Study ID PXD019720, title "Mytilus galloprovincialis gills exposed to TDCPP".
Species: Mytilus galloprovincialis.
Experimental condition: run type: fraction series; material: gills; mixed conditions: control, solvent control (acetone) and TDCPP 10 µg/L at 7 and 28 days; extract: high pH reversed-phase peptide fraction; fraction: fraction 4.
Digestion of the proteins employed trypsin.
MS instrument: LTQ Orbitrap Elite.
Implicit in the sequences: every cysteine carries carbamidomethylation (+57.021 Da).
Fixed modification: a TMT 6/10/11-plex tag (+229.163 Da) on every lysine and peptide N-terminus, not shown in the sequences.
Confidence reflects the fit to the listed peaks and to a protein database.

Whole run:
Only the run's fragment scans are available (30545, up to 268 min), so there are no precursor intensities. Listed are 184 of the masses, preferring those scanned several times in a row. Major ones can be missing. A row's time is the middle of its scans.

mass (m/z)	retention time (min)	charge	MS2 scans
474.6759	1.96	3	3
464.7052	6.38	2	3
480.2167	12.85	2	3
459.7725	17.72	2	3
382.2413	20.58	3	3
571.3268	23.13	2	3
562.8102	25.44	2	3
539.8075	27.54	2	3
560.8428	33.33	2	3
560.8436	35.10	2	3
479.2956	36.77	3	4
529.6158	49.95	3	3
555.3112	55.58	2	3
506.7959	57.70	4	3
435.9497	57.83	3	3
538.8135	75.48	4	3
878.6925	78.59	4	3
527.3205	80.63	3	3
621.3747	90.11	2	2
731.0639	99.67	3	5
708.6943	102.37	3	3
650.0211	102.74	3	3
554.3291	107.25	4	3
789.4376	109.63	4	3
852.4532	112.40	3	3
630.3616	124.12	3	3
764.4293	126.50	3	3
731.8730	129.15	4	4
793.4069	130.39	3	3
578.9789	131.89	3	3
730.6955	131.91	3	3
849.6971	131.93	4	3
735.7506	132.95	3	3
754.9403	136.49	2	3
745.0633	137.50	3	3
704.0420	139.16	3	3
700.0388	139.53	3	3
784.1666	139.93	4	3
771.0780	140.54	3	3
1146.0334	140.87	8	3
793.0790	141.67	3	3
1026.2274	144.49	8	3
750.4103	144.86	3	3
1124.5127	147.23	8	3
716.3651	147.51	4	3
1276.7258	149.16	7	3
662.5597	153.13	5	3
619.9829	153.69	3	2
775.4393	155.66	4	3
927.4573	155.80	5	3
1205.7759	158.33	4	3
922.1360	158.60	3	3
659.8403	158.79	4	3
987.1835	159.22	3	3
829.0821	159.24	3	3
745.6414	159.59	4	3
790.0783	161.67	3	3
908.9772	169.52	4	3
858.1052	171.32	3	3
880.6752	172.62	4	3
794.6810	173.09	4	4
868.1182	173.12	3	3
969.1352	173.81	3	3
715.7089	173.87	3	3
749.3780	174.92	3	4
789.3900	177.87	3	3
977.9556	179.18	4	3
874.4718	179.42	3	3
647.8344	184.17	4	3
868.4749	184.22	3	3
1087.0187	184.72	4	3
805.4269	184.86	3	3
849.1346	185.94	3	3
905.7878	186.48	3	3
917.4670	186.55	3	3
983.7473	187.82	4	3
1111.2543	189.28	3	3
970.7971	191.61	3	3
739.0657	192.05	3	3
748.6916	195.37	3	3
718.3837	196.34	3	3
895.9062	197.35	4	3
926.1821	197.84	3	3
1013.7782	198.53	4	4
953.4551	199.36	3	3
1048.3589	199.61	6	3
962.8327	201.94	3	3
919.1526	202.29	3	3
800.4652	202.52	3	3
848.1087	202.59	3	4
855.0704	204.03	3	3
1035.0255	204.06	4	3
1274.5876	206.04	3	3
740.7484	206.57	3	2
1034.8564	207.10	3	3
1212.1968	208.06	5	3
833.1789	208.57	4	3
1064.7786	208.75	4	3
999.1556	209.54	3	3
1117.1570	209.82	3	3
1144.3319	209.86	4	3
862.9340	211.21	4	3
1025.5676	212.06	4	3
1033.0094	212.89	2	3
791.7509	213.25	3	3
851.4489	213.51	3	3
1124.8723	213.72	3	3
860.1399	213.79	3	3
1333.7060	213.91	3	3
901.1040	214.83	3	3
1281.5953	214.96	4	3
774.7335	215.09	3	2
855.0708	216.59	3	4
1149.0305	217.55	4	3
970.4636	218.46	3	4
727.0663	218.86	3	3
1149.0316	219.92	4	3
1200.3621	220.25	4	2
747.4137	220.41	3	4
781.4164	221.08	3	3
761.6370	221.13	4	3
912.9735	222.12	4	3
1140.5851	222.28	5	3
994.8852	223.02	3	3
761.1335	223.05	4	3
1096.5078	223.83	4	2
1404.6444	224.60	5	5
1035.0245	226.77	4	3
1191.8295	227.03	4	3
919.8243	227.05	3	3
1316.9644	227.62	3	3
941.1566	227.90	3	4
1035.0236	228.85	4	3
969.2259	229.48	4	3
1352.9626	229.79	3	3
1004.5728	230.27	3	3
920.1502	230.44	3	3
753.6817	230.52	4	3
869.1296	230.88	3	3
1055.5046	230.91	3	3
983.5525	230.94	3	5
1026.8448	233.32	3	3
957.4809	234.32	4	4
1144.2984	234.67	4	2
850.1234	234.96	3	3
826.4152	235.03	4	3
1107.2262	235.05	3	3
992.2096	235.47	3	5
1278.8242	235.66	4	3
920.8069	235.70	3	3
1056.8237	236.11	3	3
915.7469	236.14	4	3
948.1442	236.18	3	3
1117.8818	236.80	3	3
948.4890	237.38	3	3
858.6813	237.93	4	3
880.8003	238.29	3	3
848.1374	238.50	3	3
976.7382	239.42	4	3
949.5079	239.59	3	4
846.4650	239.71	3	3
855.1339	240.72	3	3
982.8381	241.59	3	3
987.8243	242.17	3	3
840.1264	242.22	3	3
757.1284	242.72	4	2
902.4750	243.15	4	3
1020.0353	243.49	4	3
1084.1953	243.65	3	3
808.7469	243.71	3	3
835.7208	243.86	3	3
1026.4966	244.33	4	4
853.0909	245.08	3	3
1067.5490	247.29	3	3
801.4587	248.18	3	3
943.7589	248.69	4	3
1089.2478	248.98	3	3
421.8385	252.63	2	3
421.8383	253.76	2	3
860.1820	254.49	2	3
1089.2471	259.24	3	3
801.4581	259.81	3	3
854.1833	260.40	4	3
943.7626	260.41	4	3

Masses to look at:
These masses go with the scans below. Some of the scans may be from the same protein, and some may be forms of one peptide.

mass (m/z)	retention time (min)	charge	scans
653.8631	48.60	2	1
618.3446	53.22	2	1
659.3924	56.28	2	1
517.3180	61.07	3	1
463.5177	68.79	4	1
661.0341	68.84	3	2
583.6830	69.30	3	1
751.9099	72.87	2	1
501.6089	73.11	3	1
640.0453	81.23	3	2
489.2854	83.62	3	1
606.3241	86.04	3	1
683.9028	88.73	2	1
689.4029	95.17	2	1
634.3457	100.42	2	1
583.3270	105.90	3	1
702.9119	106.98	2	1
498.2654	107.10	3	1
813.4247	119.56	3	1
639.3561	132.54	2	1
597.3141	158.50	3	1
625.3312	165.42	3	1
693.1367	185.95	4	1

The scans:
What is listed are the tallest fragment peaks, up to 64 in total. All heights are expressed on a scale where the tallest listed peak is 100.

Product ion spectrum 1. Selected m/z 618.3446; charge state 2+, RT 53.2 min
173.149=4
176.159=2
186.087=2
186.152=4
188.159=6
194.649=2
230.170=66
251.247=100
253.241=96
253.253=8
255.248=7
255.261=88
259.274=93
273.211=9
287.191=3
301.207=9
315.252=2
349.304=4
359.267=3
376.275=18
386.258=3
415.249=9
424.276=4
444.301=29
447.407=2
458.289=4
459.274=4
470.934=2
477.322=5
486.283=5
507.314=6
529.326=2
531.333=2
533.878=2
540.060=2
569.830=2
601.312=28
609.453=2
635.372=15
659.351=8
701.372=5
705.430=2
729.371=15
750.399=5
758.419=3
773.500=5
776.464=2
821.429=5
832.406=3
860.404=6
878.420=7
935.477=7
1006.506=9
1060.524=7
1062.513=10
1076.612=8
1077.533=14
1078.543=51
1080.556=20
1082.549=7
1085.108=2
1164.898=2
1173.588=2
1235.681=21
Fragment ions: 230.170: whole tag, 601.312: b4, 1235.681: prec, 376.275: y1, 635.372: y3, 729.371: b5, 273.211: a1, 301.207: b1, 415.249: b2, 935.477: y6, 507.314: y2, 860.404: b6, 750.399: y4, 486.283: b3, 821.429: y5, 701.372: a5, 458.289: a3
What it could be:
1. ANADQMK (0.99)
From: Cilia- and flagella-associated protein 45 (MGAL_10B036346, A0A8B6EZW6)
Looks chimeric with: TQAEVTK (2+, m/z 617.87): 459.274: b2, 477.322: y2, 659.351: b4, 705.430: y4, 758.419: b5, 776.464: y5

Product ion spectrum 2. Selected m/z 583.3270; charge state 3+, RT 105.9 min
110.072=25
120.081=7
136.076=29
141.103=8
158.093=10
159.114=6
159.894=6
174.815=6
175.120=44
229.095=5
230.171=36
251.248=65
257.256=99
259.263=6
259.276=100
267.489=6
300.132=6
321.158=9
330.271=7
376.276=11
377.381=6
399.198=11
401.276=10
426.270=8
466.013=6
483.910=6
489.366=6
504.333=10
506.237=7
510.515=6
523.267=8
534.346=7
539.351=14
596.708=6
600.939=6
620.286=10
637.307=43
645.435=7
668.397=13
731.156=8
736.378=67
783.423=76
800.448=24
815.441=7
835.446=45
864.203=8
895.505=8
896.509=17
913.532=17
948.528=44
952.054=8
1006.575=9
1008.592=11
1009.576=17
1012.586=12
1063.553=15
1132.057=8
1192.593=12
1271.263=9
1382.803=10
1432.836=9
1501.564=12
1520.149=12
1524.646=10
Fragment ions: 783.423: b5-NH3, 736.378: y6, 835.446: y7, 175.120: y1, 948.528: y8, 637.307: y5, 230.171: whole tag, 136.076: imm Y, 800.448: b5, 913.532: b6, 896.509: b6-NH3, 1063.553: y9, 539.351: b3-NH3, 668.397: b4-NH3, 1192.593: y10, 399.198: internal VNNA, 620.286: y5-NH3, 158.093: y1-NH3, 321.158: y2-NH3, 523.267: y4, 426.270: b2-NH3, 506.237: y4-NH3, 300.132: internal NNA, 229.095: internal NN
What it could be:
1. GRIEDIVVNNAYR (0.99)
From: Glucosamine 6-phosphate N-acetyltransferase (MGAL_10B022082, A0A8B6DQR7)

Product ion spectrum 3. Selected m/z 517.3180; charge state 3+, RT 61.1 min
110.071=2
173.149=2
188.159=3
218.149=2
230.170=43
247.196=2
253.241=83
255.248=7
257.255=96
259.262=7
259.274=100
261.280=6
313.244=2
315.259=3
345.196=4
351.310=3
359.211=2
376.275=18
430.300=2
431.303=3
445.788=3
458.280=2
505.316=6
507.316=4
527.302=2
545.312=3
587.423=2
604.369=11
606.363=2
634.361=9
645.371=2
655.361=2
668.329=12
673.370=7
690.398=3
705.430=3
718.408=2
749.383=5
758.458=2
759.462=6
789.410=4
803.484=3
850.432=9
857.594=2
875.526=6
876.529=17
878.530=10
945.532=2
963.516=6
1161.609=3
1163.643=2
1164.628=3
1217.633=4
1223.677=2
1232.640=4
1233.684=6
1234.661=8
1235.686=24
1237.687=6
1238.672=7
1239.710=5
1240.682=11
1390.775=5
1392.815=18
Fragment ions: 230.170: whole tag, 376.275: y1, 850.432: y5, 634.361: y3, 963.516: y6, 505.316: y2, 749.383: y4, 587.423: b1
What it could be:
1. KITDEEK (0.45)
2. KLTDEEK (0.45)
These differ only by I and L, which have the same mass.
From: 60S ribosomal protein L13 (MGAL_10B004683, A0A8B6C827)

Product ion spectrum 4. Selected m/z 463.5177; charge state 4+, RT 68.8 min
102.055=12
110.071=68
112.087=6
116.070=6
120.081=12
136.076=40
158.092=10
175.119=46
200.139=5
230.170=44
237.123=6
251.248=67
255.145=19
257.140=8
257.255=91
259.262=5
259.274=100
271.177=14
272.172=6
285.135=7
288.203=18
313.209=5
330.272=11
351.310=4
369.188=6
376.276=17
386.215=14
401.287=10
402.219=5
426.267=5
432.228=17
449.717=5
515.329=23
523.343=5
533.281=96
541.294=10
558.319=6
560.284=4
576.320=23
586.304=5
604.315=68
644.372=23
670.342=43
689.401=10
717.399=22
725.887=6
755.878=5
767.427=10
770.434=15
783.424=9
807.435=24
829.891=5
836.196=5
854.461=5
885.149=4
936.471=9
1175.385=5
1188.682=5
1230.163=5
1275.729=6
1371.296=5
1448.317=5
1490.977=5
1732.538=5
Fragment ions: 175.119: y1, 230.170: whole tag, 136.076: imm Y, 807.435: y6, 515.329: y4, 644.372: y5, 288.203: y2, 271.177: y2-NH3, 102.055: imm E, 158.092: y1-NH3, 541.294: b3-NH3, 401.287: y3, 936.471: y7, 112.087: imm R-NH3, 725.887: b8^2+, 558.319: b3, 1275.729: y8-H2O, 426.267: b2-NH3
What it could be:
1. GRDKEYENIIR (0.99)
From: Ubiquitin-conjugating enzyme E2 R (MGAL_10B037154, A0A8B6ED43)
Looks chimeric with: SDTALHFNPR (3+, m/z 462.92): 272.172: y2, 386.215: y3, 432.228: b2, 533.281: y4, 604.315: b4, 670.342: y5, 717.399: b5, 783.424: y6, 854.461: b6

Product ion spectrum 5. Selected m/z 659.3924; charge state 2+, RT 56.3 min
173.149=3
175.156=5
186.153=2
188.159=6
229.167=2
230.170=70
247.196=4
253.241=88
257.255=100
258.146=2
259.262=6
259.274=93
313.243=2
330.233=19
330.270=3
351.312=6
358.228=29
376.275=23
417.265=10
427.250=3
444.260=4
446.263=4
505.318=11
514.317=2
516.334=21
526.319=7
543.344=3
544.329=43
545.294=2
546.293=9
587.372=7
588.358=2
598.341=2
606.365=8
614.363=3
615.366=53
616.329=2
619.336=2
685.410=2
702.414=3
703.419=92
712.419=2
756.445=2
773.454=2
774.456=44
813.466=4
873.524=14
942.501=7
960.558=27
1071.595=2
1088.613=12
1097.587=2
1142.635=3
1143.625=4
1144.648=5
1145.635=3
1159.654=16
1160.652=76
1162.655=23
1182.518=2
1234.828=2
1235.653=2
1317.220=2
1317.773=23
Fragment ions: 703.419: y4, 230.170: whole tag, 615.366: b4, 774.456: y5, 544.329: b3, 358.228: b1, 960.558: y7, 376.275: y1, 1317.773: prec, 516.334: a3, 330.233: a1, 873.524: y6, 505.318: y2, 417.265: a2, 606.365: y3, 942.501: b7, 526.319: b3-H2O, 587.372: a4, 813.466: b6, 427.250: b2-H2O, 685.410: y4-H2O, 598.341: b4-NH3, 588.358: y3-H2O, 712.419: b5, 756.445: y5-H2O, 258.146: internal SVA
What it could be:
1. QSVAPTEK (0.99)
From: Tumor necrosis factor ligand superfamily member 14 (MGAL_10B019266, A0A8B6CS74)

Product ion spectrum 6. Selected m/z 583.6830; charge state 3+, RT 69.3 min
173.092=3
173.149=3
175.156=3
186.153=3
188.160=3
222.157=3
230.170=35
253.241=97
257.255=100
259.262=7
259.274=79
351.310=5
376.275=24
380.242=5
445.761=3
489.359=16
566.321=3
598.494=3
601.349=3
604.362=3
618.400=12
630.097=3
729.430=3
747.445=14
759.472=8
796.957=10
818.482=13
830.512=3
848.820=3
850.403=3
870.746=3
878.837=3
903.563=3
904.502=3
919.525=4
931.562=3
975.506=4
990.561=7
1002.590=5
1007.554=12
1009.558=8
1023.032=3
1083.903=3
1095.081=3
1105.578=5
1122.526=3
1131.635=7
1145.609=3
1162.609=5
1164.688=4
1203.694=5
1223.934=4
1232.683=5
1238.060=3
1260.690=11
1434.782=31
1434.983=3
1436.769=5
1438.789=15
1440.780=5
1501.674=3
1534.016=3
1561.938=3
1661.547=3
Fragment ions: 230.170: whole tag, 376.275: y1, 489.359: y2, 747.445: y4, 818.482: y5, 618.400: y3, 1260.690: b8, 759.472: b3, 990.561: y7, 1131.635: b7, 1232.683: a8, 1002.590: b6, 1162.609: y9, 1105.578: y8, 380.242: b3^2+, 919.525: y6, 830.512: b4, 566.321: b7^2+, 903.563: a5, 729.430: y4-H2O, 931.562: b5
What it could be:
1. KGDATAEEIK (0.99)
From: 60S ribosomal protein L13 (MGAL_10B004683, A0A8B6C827)

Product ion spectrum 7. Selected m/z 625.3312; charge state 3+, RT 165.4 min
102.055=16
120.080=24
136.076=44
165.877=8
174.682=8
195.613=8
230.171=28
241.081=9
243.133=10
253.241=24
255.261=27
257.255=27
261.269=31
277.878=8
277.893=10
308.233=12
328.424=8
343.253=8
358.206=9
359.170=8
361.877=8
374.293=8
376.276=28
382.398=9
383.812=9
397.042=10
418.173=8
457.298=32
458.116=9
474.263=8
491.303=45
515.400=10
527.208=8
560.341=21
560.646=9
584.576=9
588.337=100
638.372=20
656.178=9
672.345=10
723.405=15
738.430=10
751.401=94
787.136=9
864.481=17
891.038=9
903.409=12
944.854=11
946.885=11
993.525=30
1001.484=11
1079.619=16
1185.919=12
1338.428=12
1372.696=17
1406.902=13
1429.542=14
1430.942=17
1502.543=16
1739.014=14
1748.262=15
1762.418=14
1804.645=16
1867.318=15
Fragment ions: 588.337: b3, 751.401: b4, 491.303: y2, 136.076: imm Y, 457.298: b2, 993.525: b6, 230.171: whole tag, 376.276: y1, 120.080: imm F, 560.341: a3, 638.372: y3, 864.481: b5, 102.055: imm E, 723.405: a4, 243.133: internal LE, 343.253: b1
What it could be:
1. LNMYLEENFDK (0.99)
From: Tumor necrosis factor ligand superfamily member 14 (MGAL_10B019266, A0A8B6CS74)

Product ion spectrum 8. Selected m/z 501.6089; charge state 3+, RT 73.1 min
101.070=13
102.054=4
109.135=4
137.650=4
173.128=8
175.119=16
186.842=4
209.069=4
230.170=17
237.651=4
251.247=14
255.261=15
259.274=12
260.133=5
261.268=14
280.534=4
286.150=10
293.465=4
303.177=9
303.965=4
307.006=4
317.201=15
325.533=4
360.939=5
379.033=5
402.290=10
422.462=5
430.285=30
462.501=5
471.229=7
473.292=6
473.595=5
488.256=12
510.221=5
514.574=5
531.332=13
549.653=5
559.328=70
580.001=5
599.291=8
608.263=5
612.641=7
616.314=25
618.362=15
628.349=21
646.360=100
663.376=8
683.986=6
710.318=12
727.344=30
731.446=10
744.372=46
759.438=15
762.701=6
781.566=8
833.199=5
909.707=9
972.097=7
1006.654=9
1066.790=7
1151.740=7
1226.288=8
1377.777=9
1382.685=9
Fragment ions: 646.360: b4, 559.328: b3, 744.372: y6, 727.344: y6-NH3, 430.285: b2, 616.314: y5, 628.349: b4-H2O, 230.170: whole tag, 175.119: y1, 759.438: b5, 317.201: b1, 618.362: a4, 101.070: imm Q, 531.332: a3, 488.256: y4, 402.290: a2, 731.446: a5, 286.150: y2-NH3, 303.177: y2, 599.291: y5-NH3, 471.229: y4-NH3, 102.054: imm E
What it could be:
1. SIESIQQNAQR (0.99)
From: 60S ribosomal protein L13 (MGAL_10B004683, A0A8B6C827)

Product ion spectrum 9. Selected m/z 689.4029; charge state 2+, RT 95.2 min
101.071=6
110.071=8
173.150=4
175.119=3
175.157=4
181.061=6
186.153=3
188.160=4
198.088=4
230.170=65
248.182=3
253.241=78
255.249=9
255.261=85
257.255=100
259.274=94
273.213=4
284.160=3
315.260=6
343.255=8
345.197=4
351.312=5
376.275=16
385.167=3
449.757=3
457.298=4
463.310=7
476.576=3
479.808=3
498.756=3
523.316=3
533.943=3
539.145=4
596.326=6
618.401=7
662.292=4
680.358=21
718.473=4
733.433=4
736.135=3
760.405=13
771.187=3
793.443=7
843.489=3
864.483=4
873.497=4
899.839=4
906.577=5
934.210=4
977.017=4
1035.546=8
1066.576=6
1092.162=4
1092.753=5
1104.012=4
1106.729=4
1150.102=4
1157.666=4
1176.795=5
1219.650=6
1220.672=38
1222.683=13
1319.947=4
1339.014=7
Fragment ions: 230.170: whole tag, 376.275: y1, 760.405: b5, 1035.546: y7, 343.255: b1, 618.401: y3, 315.260: a1, 733.433: y4, 873.497: b6, 457.298: b2
What it could be:
1. INSTDLEK (0.70)
From: Tripeptidyl-peptidase 2 (MGAL_10B047648, A0A8B6H8W7), if the peptide is right

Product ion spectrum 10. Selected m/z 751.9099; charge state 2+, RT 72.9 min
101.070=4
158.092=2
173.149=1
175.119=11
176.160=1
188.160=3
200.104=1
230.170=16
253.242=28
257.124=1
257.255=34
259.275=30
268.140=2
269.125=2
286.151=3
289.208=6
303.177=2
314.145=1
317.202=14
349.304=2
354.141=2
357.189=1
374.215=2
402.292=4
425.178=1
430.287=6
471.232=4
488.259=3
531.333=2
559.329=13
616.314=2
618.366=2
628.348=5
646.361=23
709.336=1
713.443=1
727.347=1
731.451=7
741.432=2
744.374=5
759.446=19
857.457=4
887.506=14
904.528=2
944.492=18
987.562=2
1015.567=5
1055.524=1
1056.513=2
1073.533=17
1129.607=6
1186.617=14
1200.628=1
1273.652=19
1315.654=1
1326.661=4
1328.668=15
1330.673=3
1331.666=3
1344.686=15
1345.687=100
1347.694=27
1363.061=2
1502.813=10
Same neutral mass as scan 8, at another charge and at about the same time. Recurring here: scan 8's b3, b4, b5, y1, y2, y4, y5 and y6.
Fragment ions: 646.361: b4, 759.446: b5, 944.492: y8, 1073.533: y9, 230.170: whole tag, 887.506: b6, 317.202: b1, 1186.617: y10, 559.329: b3, 175.119: y1, 1502.813: prec, 731.451: a5, 1129.607: b8, 430.287: b2, 289.208: a1, 744.374: y6, 628.348: b4-H2O, 1015.567: b7, 101.070: imm Q, 402.292: a2, 471.232: y4-NH3, 857.457: y7, 286.151: y2-NH3, 488.259: y4, 616.314: y5, 158.092: y1-NH3, 374.215: y3, 531.333: a3, 618.366: a4, 303.177: y2, 1056.513: y9-NH3, 741.432: b5-H2O, 987.562: a7, 314.145: internal QNA, 1055.524: y9-H2O, 357.189: y3-NH3, 727.347: y6-NH3
What it could be:
1. SIESIQQNAQR (0.99)
From: 60S ribosomal protein L13 (MGAL_10B004683, A0A8B6C827)

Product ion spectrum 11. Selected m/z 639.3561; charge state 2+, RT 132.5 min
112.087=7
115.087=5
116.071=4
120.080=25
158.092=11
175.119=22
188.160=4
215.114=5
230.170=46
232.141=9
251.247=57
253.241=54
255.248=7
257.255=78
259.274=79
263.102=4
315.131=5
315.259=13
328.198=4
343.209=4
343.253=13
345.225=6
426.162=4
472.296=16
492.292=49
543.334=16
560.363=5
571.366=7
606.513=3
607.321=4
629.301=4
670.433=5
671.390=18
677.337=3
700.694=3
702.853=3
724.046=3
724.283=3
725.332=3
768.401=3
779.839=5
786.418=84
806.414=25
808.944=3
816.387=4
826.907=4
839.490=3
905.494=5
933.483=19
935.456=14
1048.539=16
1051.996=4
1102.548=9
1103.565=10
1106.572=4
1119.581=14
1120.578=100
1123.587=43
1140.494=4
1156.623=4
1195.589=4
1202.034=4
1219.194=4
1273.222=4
Fragment ions: 786.418: b5, 492.292: y4, 230.170: whole tag, 806.414: y7, 120.080: imm F, 175.119: y1, 933.483: b6, 671.390: b4, 472.296: b2, 543.334: b3, 935.456: y8, 315.259: a1, 343.253: b1, 158.092: y1-NH3, 232.141: y2, 112.087: imm R-NH3, 345.225: y3, 315.131: internal AQD, 905.494: a6, 215.114: y2-NH3, 328.198: y3-NH3, 607.321: y5, 768.401: b5-H2O
What it could be:
1. LEAQDFLGR (0.99)
From: Copine-8 (MGAL_10B008809, A0A8B6FRD8)

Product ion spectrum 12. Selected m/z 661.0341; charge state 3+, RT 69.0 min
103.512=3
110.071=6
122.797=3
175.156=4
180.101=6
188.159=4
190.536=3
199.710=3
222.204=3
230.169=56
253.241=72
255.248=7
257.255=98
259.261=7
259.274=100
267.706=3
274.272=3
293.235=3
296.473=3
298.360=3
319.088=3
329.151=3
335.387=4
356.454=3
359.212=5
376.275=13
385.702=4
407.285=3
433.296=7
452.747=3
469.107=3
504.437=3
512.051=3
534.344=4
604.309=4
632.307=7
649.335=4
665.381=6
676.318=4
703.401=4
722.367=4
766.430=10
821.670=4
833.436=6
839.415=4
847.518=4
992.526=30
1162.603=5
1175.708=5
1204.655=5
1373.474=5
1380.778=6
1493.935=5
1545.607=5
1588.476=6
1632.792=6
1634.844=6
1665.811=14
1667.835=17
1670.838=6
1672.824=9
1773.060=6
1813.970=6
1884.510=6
Fragment ions: 230.169: whole tag, 992.526: y7, 376.275: y1, 766.430: y5, 632.307: b4, 433.296: y2, 665.381: y4, 359.212: b1, 534.344: y3, 604.309: a4
What it could be:
1. ESGEKPETMTGK (0.90)
From: Minor histocompatibility antigen H13 (MGAL_10B020169, A0A8B6BPQ2)

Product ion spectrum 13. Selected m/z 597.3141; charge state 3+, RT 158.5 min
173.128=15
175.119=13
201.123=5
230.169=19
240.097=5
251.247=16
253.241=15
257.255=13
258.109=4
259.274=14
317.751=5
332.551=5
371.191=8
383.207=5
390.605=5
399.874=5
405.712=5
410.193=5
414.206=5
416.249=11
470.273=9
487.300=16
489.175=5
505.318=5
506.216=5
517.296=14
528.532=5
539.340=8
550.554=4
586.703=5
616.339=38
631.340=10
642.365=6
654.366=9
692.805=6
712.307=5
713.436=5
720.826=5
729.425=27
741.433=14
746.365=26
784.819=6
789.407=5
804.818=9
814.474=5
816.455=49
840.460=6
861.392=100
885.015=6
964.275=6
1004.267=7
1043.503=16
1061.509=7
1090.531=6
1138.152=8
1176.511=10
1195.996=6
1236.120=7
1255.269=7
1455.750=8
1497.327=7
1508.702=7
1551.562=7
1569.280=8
Fragment ions: 861.392: b5, 816.455: y7, 616.339: y5, 729.425: y6, 746.365: b4, 230.169: whole tag, 1043.503: b7-H2O, 487.300: y4, 173.128: internal LS-CO, 517.296: b2, 175.119: y1, 416.249: b1, 631.340: b3, 470.273: y4-NH3, 371.191: internal IEQ, 1061.509: b7, 240.097: internal EQ-H2O, 201.123: internal LS, 258.109: internal EQ
What it could be:
1. WTNDDLSIEQLAR (0.99)
From: Cilia- and flagella-associated protein 45 (MGAL_10B036346, A0A8B6EZW6)

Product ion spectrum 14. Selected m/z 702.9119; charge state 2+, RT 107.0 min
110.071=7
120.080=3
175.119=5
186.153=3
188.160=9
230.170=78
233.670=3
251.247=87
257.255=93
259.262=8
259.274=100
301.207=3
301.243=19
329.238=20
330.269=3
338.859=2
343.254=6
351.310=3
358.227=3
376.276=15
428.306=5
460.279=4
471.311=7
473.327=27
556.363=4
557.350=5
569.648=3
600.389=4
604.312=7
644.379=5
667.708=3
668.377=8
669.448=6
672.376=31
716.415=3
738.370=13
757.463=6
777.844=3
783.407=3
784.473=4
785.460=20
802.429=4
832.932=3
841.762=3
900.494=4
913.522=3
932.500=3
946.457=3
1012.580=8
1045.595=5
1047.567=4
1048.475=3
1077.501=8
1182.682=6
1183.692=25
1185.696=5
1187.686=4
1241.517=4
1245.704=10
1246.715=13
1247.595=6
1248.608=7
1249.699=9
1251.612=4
Fragment ions: 230.170: whole tag, 672.376: b4, 473.327: y2, 785.460: b5, 329.238: b1, 301.243: a1, 376.276: y1, 1012.580: y7-CH4SO, 669.448: y4-CH4SO, 757.463: a5, 644.379: a4, 557.350: b3, 428.306: b2, 556.363: y3-CH4SO, 784.473: y5-CH4SO, 932.500: b6, 913.522: y6-CH4SO, 716.415: y4-NH3
What it could be:
1. VVEDLM(ox)PK (0.99)
From: Mesencephalic astrocyte-derived neurotrophic factor homolog (MGAL_10B080209, A0A8B6DAP3)

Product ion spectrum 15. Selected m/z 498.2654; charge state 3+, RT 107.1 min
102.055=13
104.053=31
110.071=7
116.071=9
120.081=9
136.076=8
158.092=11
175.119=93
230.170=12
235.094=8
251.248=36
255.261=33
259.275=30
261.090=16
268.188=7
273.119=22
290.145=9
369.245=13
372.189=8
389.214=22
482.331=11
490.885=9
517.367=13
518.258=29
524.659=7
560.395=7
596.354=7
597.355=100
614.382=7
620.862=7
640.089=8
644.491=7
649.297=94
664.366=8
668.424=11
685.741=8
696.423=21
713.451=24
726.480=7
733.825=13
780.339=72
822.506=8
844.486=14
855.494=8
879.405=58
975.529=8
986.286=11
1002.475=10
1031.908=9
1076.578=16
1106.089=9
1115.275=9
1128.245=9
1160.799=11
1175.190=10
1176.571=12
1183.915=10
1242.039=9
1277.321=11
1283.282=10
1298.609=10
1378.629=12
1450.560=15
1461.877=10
Fragment ions: 597.355: b3-NH3, 649.297: y5, 175.119: y1, 780.339: y6, 879.405: y7, 104.053: imm M, 518.258: y4, 713.451: b4, 273.119: y2-NH3, 389.214: y3, 696.423: b4-NH3, 261.090: internal ME, 844.486: b5, 102.055: imm E, 230.170: whole tag, 158.092: y1-NH3, 482.331: b2-NH3, 290.145: y2, 975.529: b6, 372.189: y3-NH3, 614.382: b3
What it could be:
1. RLDVMMEVDR (0.99)
From: Cilia- and flagella-associated protein 45 (MGAL_10B036346, A0A8B6EZW6)

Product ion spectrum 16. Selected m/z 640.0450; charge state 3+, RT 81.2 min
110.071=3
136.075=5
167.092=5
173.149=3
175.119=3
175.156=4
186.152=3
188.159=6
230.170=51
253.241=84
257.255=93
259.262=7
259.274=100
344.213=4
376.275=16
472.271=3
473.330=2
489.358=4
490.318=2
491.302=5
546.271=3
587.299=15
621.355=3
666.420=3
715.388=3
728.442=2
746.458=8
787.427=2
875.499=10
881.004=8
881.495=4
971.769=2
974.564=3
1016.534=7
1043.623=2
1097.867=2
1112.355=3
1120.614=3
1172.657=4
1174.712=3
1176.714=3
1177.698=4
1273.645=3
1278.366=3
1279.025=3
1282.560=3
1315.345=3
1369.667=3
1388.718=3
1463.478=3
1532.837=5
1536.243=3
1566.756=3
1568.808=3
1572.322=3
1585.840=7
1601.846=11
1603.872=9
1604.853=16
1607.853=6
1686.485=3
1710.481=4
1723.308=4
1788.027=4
Fragment ions: 230.170: whole tag, 376.275: y1, 587.299: b3, 875.499: y5, 746.458: y4, 344.213: b1, 489.358: y2, 1172.657: b6, 974.564: y6, 715.388: b8^2+, 472.271: b2, 666.420: y7^2+, 1043.623: b5, 728.442: y4-H2O
What it could be:
1. NQDKVEQELK (0.90)
From: Mesencephalic astrocyte-derived neurotrophic factor homolog (MGAL_10B080209, A0A8B6DAP3)

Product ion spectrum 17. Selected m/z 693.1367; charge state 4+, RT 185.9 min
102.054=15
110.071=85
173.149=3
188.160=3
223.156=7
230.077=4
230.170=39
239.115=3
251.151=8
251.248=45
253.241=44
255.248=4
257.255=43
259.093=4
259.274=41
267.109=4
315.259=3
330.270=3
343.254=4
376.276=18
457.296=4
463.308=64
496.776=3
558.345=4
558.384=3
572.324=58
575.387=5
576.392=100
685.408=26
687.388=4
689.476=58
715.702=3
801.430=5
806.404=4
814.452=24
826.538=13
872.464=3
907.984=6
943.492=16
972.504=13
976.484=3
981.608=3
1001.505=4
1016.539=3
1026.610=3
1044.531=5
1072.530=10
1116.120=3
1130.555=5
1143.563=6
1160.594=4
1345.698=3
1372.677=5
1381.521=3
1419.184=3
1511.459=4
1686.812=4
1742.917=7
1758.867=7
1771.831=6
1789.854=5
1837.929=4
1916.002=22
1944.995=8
Fragment ions: 576.392: y3, 110.071: imm H, 463.308: y2, 572.324: b3, 689.476: y4, 230.170: whole tag, 685.408: b4, 814.452: b5, 376.276: y1, 943.492: b6, 102.054: imm E, 972.504: b13^2+, 826.538: y5, 1072.530: b7, 251.151: internal HL, 223.156: y2-H2O^2+, 907.984: b12^2+, 1143.563: b8, 457.296: b2, 343.254: b1, 558.345: internal EAK, 259.093: internal EE, 267.109: internal EH, 230.077: internal ND, 687.388: internal EEAK, 872.464: b11^2+, 239.115: internal EH-CO, 315.259: a1, 1026.610: y7, 558.384: y3-H2O
What it could be:
1. LNDLEEEAKENAEHLLSK (0.99)
From: Cilia- and flagella-associated protein 45 (MGAL_10B036346, A0A8B6EZW6)

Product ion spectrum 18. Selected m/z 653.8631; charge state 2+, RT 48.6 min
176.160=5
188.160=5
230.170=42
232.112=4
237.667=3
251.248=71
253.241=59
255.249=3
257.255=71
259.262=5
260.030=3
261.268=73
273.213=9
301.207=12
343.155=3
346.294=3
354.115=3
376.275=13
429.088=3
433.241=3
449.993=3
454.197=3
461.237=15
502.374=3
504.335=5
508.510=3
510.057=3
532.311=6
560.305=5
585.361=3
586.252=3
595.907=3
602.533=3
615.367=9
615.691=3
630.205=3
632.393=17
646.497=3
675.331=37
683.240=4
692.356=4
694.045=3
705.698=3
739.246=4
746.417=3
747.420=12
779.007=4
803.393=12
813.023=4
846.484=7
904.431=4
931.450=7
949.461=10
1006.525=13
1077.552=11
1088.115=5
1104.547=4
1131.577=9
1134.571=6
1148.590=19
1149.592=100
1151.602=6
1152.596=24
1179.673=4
Fragment ions: 230.170: whole tag, 675.331: b4, 632.393: y3, 461.237: b2, 376.275: y1, 1006.525: y6, 301.207: b1, 803.393: b5, 747.420: y4, 615.367: y3-NH3, 273.213: a1, 931.450: b6, 846.484: y5, 532.311: a3, 504.335: y2, 560.305: b3, 433.241: a2
What it could be:
1. ACVDQQK (0.99)
From: Pyridoxal-dependent decarboxylase domain-containing protein 1 (MGAL_10B068732, A0A8B6GC89)

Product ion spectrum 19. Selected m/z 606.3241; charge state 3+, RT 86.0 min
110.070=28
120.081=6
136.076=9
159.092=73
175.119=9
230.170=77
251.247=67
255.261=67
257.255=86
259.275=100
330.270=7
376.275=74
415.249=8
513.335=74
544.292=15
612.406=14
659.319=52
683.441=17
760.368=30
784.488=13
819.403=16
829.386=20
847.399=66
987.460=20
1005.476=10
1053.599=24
Fragment ions: 230.170: whole tag, 513.335: y2, 376.275: y1, 159.092: imm W, 847.399: b6, 659.319: b4, 760.368: b5, 110.070: imm H, 829.386: b6-H2O, 683.441: y4, 819.403: a6, 544.292: b3, 612.406: y3, 784.488: y5, 415.249: b2
What it could be:
1. ANEDTSWTAVHK (0.99)
From: Copine-8 (MGAL_10B008809, A0A8B6FRD8)

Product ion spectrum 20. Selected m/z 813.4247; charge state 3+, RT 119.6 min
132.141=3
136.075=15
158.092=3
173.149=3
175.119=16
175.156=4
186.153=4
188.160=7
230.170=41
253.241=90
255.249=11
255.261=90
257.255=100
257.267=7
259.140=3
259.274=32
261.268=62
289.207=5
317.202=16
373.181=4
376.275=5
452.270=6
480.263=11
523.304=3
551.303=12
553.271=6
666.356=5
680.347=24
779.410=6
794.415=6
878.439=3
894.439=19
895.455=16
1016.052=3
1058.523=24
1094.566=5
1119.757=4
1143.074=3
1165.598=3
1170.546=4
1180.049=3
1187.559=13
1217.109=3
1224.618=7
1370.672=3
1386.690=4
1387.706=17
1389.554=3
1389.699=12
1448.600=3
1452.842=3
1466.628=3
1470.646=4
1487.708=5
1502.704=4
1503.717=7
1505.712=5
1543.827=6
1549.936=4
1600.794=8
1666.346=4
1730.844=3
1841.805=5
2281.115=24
Fragment ions: 230.170: whole tag, 1058.523: y8, 680.347: b4, 894.439: b6, 175.119: y1, 895.455: y7, 317.202: b1, 136.075: imm Y, 1187.559: y9, 551.303: b3, 480.263: b2, 779.410: b5, 794.415: y6, 452.270: a2, 553.271: y4, 666.356: y5, 289.207: a1, 1170.546: y9-NH3, 373.181: y3-NH3, 878.439: y7-NH3, 259.140: y2-NH3, 158.092: y1-NH3, 523.304: a3
What it could be:
1. SYAEVDKEYTQIYNTR (0.99)
From: Tumor necrosis factor ligand superfamily member 14 (MGAL_10B019266, A0A8B6CS74)

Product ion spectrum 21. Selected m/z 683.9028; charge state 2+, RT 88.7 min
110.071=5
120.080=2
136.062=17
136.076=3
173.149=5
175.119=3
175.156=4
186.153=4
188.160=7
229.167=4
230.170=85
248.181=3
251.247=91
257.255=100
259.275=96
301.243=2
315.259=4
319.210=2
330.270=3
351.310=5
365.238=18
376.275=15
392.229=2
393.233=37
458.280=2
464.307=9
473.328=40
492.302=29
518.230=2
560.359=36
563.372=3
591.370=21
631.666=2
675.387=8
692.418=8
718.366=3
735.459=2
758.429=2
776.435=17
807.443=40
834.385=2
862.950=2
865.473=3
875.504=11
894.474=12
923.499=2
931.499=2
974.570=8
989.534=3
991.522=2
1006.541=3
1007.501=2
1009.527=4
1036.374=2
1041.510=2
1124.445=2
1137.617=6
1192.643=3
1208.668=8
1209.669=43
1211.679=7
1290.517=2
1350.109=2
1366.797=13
Fragment ions: 230.170: whole tag, 473.328: y2, 807.443: b5, 393.233: b1, 560.359: y3, 492.302: b2, 591.370: b3, 365.238: a1, 776.435: y5, 376.275: y1, 1366.797: prec, 894.474: b6, 875.504: y6, 464.307: a2, 692.418: b4, 974.570: y7, 675.387: y4, 136.076: imm Y, 563.372: a3, 991.522: b7, 758.429: y5-H2O
What it could be:
1. YVVTDSPK (0.99)
From: Tripeptidyl-peptidase 2 (MGAL_10B047648, A0A8B6H8W7)

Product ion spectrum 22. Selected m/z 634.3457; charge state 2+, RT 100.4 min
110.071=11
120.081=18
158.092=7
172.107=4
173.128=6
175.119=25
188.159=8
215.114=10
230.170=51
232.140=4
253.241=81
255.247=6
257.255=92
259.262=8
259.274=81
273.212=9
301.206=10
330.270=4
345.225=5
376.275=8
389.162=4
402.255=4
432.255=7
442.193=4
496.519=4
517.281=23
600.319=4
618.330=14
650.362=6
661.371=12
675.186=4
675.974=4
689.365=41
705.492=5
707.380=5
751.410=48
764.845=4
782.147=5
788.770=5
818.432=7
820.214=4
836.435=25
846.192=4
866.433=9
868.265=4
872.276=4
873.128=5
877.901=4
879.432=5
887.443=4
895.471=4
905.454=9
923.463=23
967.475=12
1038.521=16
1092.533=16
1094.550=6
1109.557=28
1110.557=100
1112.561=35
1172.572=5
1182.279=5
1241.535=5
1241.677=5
Fragment ions: 230.170: whole tag, 751.410: y7, 689.365: b5, 836.435: b6, 175.119: y1, 517.281: b3, 923.463: b7, 120.081: imm F, 618.330: b4, 661.371: a5, 967.475: y9, 301.206: b1, 215.114: y2-NH3, 273.212: a1, 905.454: b7-H2O, 866.433: y8, 432.255: y4, 158.092: y1-NH3, 818.432: b6-H2O, 650.362: y6, 345.225: y3, 895.471: a7, 232.140: y2, 600.319: b4-H2O, 402.255: b2
What it could be:
1. ATDTAFSLGR (0.99)
From: Pyridoxal-dependent decarboxylase domain-containing protein 1 (MGAL_10B068732, A0A8B6GC89)

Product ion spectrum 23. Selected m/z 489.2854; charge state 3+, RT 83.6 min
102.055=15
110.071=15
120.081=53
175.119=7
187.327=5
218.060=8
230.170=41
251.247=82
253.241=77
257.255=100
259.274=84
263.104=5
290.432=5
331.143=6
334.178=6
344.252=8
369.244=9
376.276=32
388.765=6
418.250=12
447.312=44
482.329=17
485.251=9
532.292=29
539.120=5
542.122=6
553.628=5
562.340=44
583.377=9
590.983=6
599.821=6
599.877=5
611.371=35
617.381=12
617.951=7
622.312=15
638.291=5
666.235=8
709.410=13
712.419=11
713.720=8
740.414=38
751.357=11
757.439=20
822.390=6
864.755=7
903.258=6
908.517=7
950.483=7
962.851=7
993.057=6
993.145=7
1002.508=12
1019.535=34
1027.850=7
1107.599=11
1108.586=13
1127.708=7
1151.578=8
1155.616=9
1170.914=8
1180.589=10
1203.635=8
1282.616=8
Fragment ions: 120.081: imm F, 447.312: y2, 562.340: y3, 230.170: whole tag, 740.414: b4-NH3, 611.371: b3-NH3, 1019.535: b6, 376.276: y1, 757.439: b4, 482.329: b2-NH3, 102.055: imm E, 709.410: y4, 1002.508: b6-NH3
What it could be:
1. RLEEFDAK (0.95)
From: Tripeptidyl-peptidase 2 (MGAL_10B047648, A0A8B6H8W7)

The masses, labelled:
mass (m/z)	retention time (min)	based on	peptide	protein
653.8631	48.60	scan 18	ACVDQQK	Pyridoxal-dependent decarboxylase domain-containing protein 1 (A0A8B6GC89)
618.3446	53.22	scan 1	ANADQMK	Cilia- and flagella-associated protein 45 (A0A8B6EZW6)
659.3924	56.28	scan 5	QSVAPTEK	Tumor necrosis factor ligand superfamily member 14 (A0A8B6CS74)
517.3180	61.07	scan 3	KITDEEK (I or L uncertain)	60S ribosomal protein L13 (A0A8B6C827)
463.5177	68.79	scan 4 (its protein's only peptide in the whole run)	GRDKEYENIIR	Ubiquitin-conjugating enzyme E2 R (A0A8B6ED43) (rests on one peptide)
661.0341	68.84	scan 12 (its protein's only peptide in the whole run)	ESGEKPETMTGK	Minor histocompatibility antigen H13 (A0A8B6BPQ2) (rests on one peptide)
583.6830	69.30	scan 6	KGDATAEEIK	60S ribosomal protein L13 (A0A8B6C827)
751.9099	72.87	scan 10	SIESIQQNAQR	60S ribosomal protein L13 (A0A8B6C827)
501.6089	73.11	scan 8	SIESIQQNAQR	60S ribosomal protein L13 (A0A8B6C827)
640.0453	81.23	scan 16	NQDKVEQELK	Mesencephalic astrocyte-derived neurotrophic factor homolog (A0A8B6DAP3)
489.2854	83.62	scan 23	RLEEFDAK	Tripeptidyl-peptidase 2 (A0A8B6H8W7)
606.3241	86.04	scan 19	ANEDTSWTAVHK	Copine-8 (A0A8B6FRD8)
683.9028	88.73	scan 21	YVVTDSPK	Tripeptidyl-peptidase 2 (A0A8B6H8W7)
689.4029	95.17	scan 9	INSTDLEK (uncertain)	Tripeptidyl-peptidase 2 (A0A8B6H8W7), if the peptide is right
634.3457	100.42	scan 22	ATDTAFSLGR	Pyridoxal-dependent decarboxylase domain-containing protein 1 (A0A8B6GC89)
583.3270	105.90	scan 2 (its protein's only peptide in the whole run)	GRIEDIVVNNAYR	Glucosamine 6-phosphate N-acetyltransferase (A0A8B6DQR7) (rests on one peptide)
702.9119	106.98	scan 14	VVEDLM(ox)PK	Mesencephalic astrocyte-derived neurotrophic factor homolog (A0A8B6DAP3)
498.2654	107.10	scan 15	RLDVMMEVDR	Cilia- and flagella-associated protein 45 (A0A8B6EZW6)
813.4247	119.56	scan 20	SYAEVDKEYTQIYNTR	Tumor necrosis factor ligand superfamily member 14 (A0A8B6CS74)
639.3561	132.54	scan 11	LEAQDFLGR	Copine-8 (A0A8B6FRD8)
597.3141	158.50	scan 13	WTNDDLSIEQLAR	Cilia- and flagella-associated protein 45 (A0A8B6EZW6)
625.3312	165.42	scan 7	LNMYLEENFDK	Tumor necrosis factor ligand superfamily member 14 (A0A8B6CS74)
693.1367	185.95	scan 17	LNDLEEEAKENAEHLLSK	Cilia- and flagella-associated protein 45 (A0A8B6EZW6)

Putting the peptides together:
- Scans 1, 13, 15 and 17: 4 peptides of Cilia- and flagella-associated protein 45 (MGAL_10B036346, A0A8B6EZW6). These scans cover residues 58-70, 172-189, 237-246 and 328-334 of its 560 residues.
- Scans 3, 6, 8 and 10: 3 peptides of 60S ribosomal protein L13 (MGAL_10B004683, A0A8B6C827). These scans cover residues 106-116, 136-145 and 168-174 of its 212 residues.
- Scans 5, 7 and 20: 3 peptides of Tumor necrosis factor ligand superfamily member 14 (MGAL_10B019266, A0A8B6CS74). These scans cover residues 71-97 and 180-187 of its 264 residues.
- Scans 11 and 19: 2 peptides of Copine-8 (MGAL_10B008809, A0A8B6FRD8). These scans cover residues 97-105 and 174-185 of its 674 residues.
- Scans 14 and 16: 2 peptides of Mesencephalic astrocyte-derived neurotrophic factor homolog (MGAL_10B080209, A0A8B6DAP3). These scans cover residues 50-59 and 163-170 of its 183 residues.
- Scans 18 and 22: 2 peptides of Pyridoxal-dependent decarboxylase domain-containing protein 1 (MGAL_10B068732, A0A8B6GC89). These scans cover residues 608-614 and 665-674 of its 883 residues.
- Scans 21 and 23: 2 peptides of Tripeptidyl-peptidase 2 (MGAL_10B047648, A0A8B6H8W7). These scans cover residues 151-158 and 1010-1017 of its 1266 residues. Scan 9 may belong here too.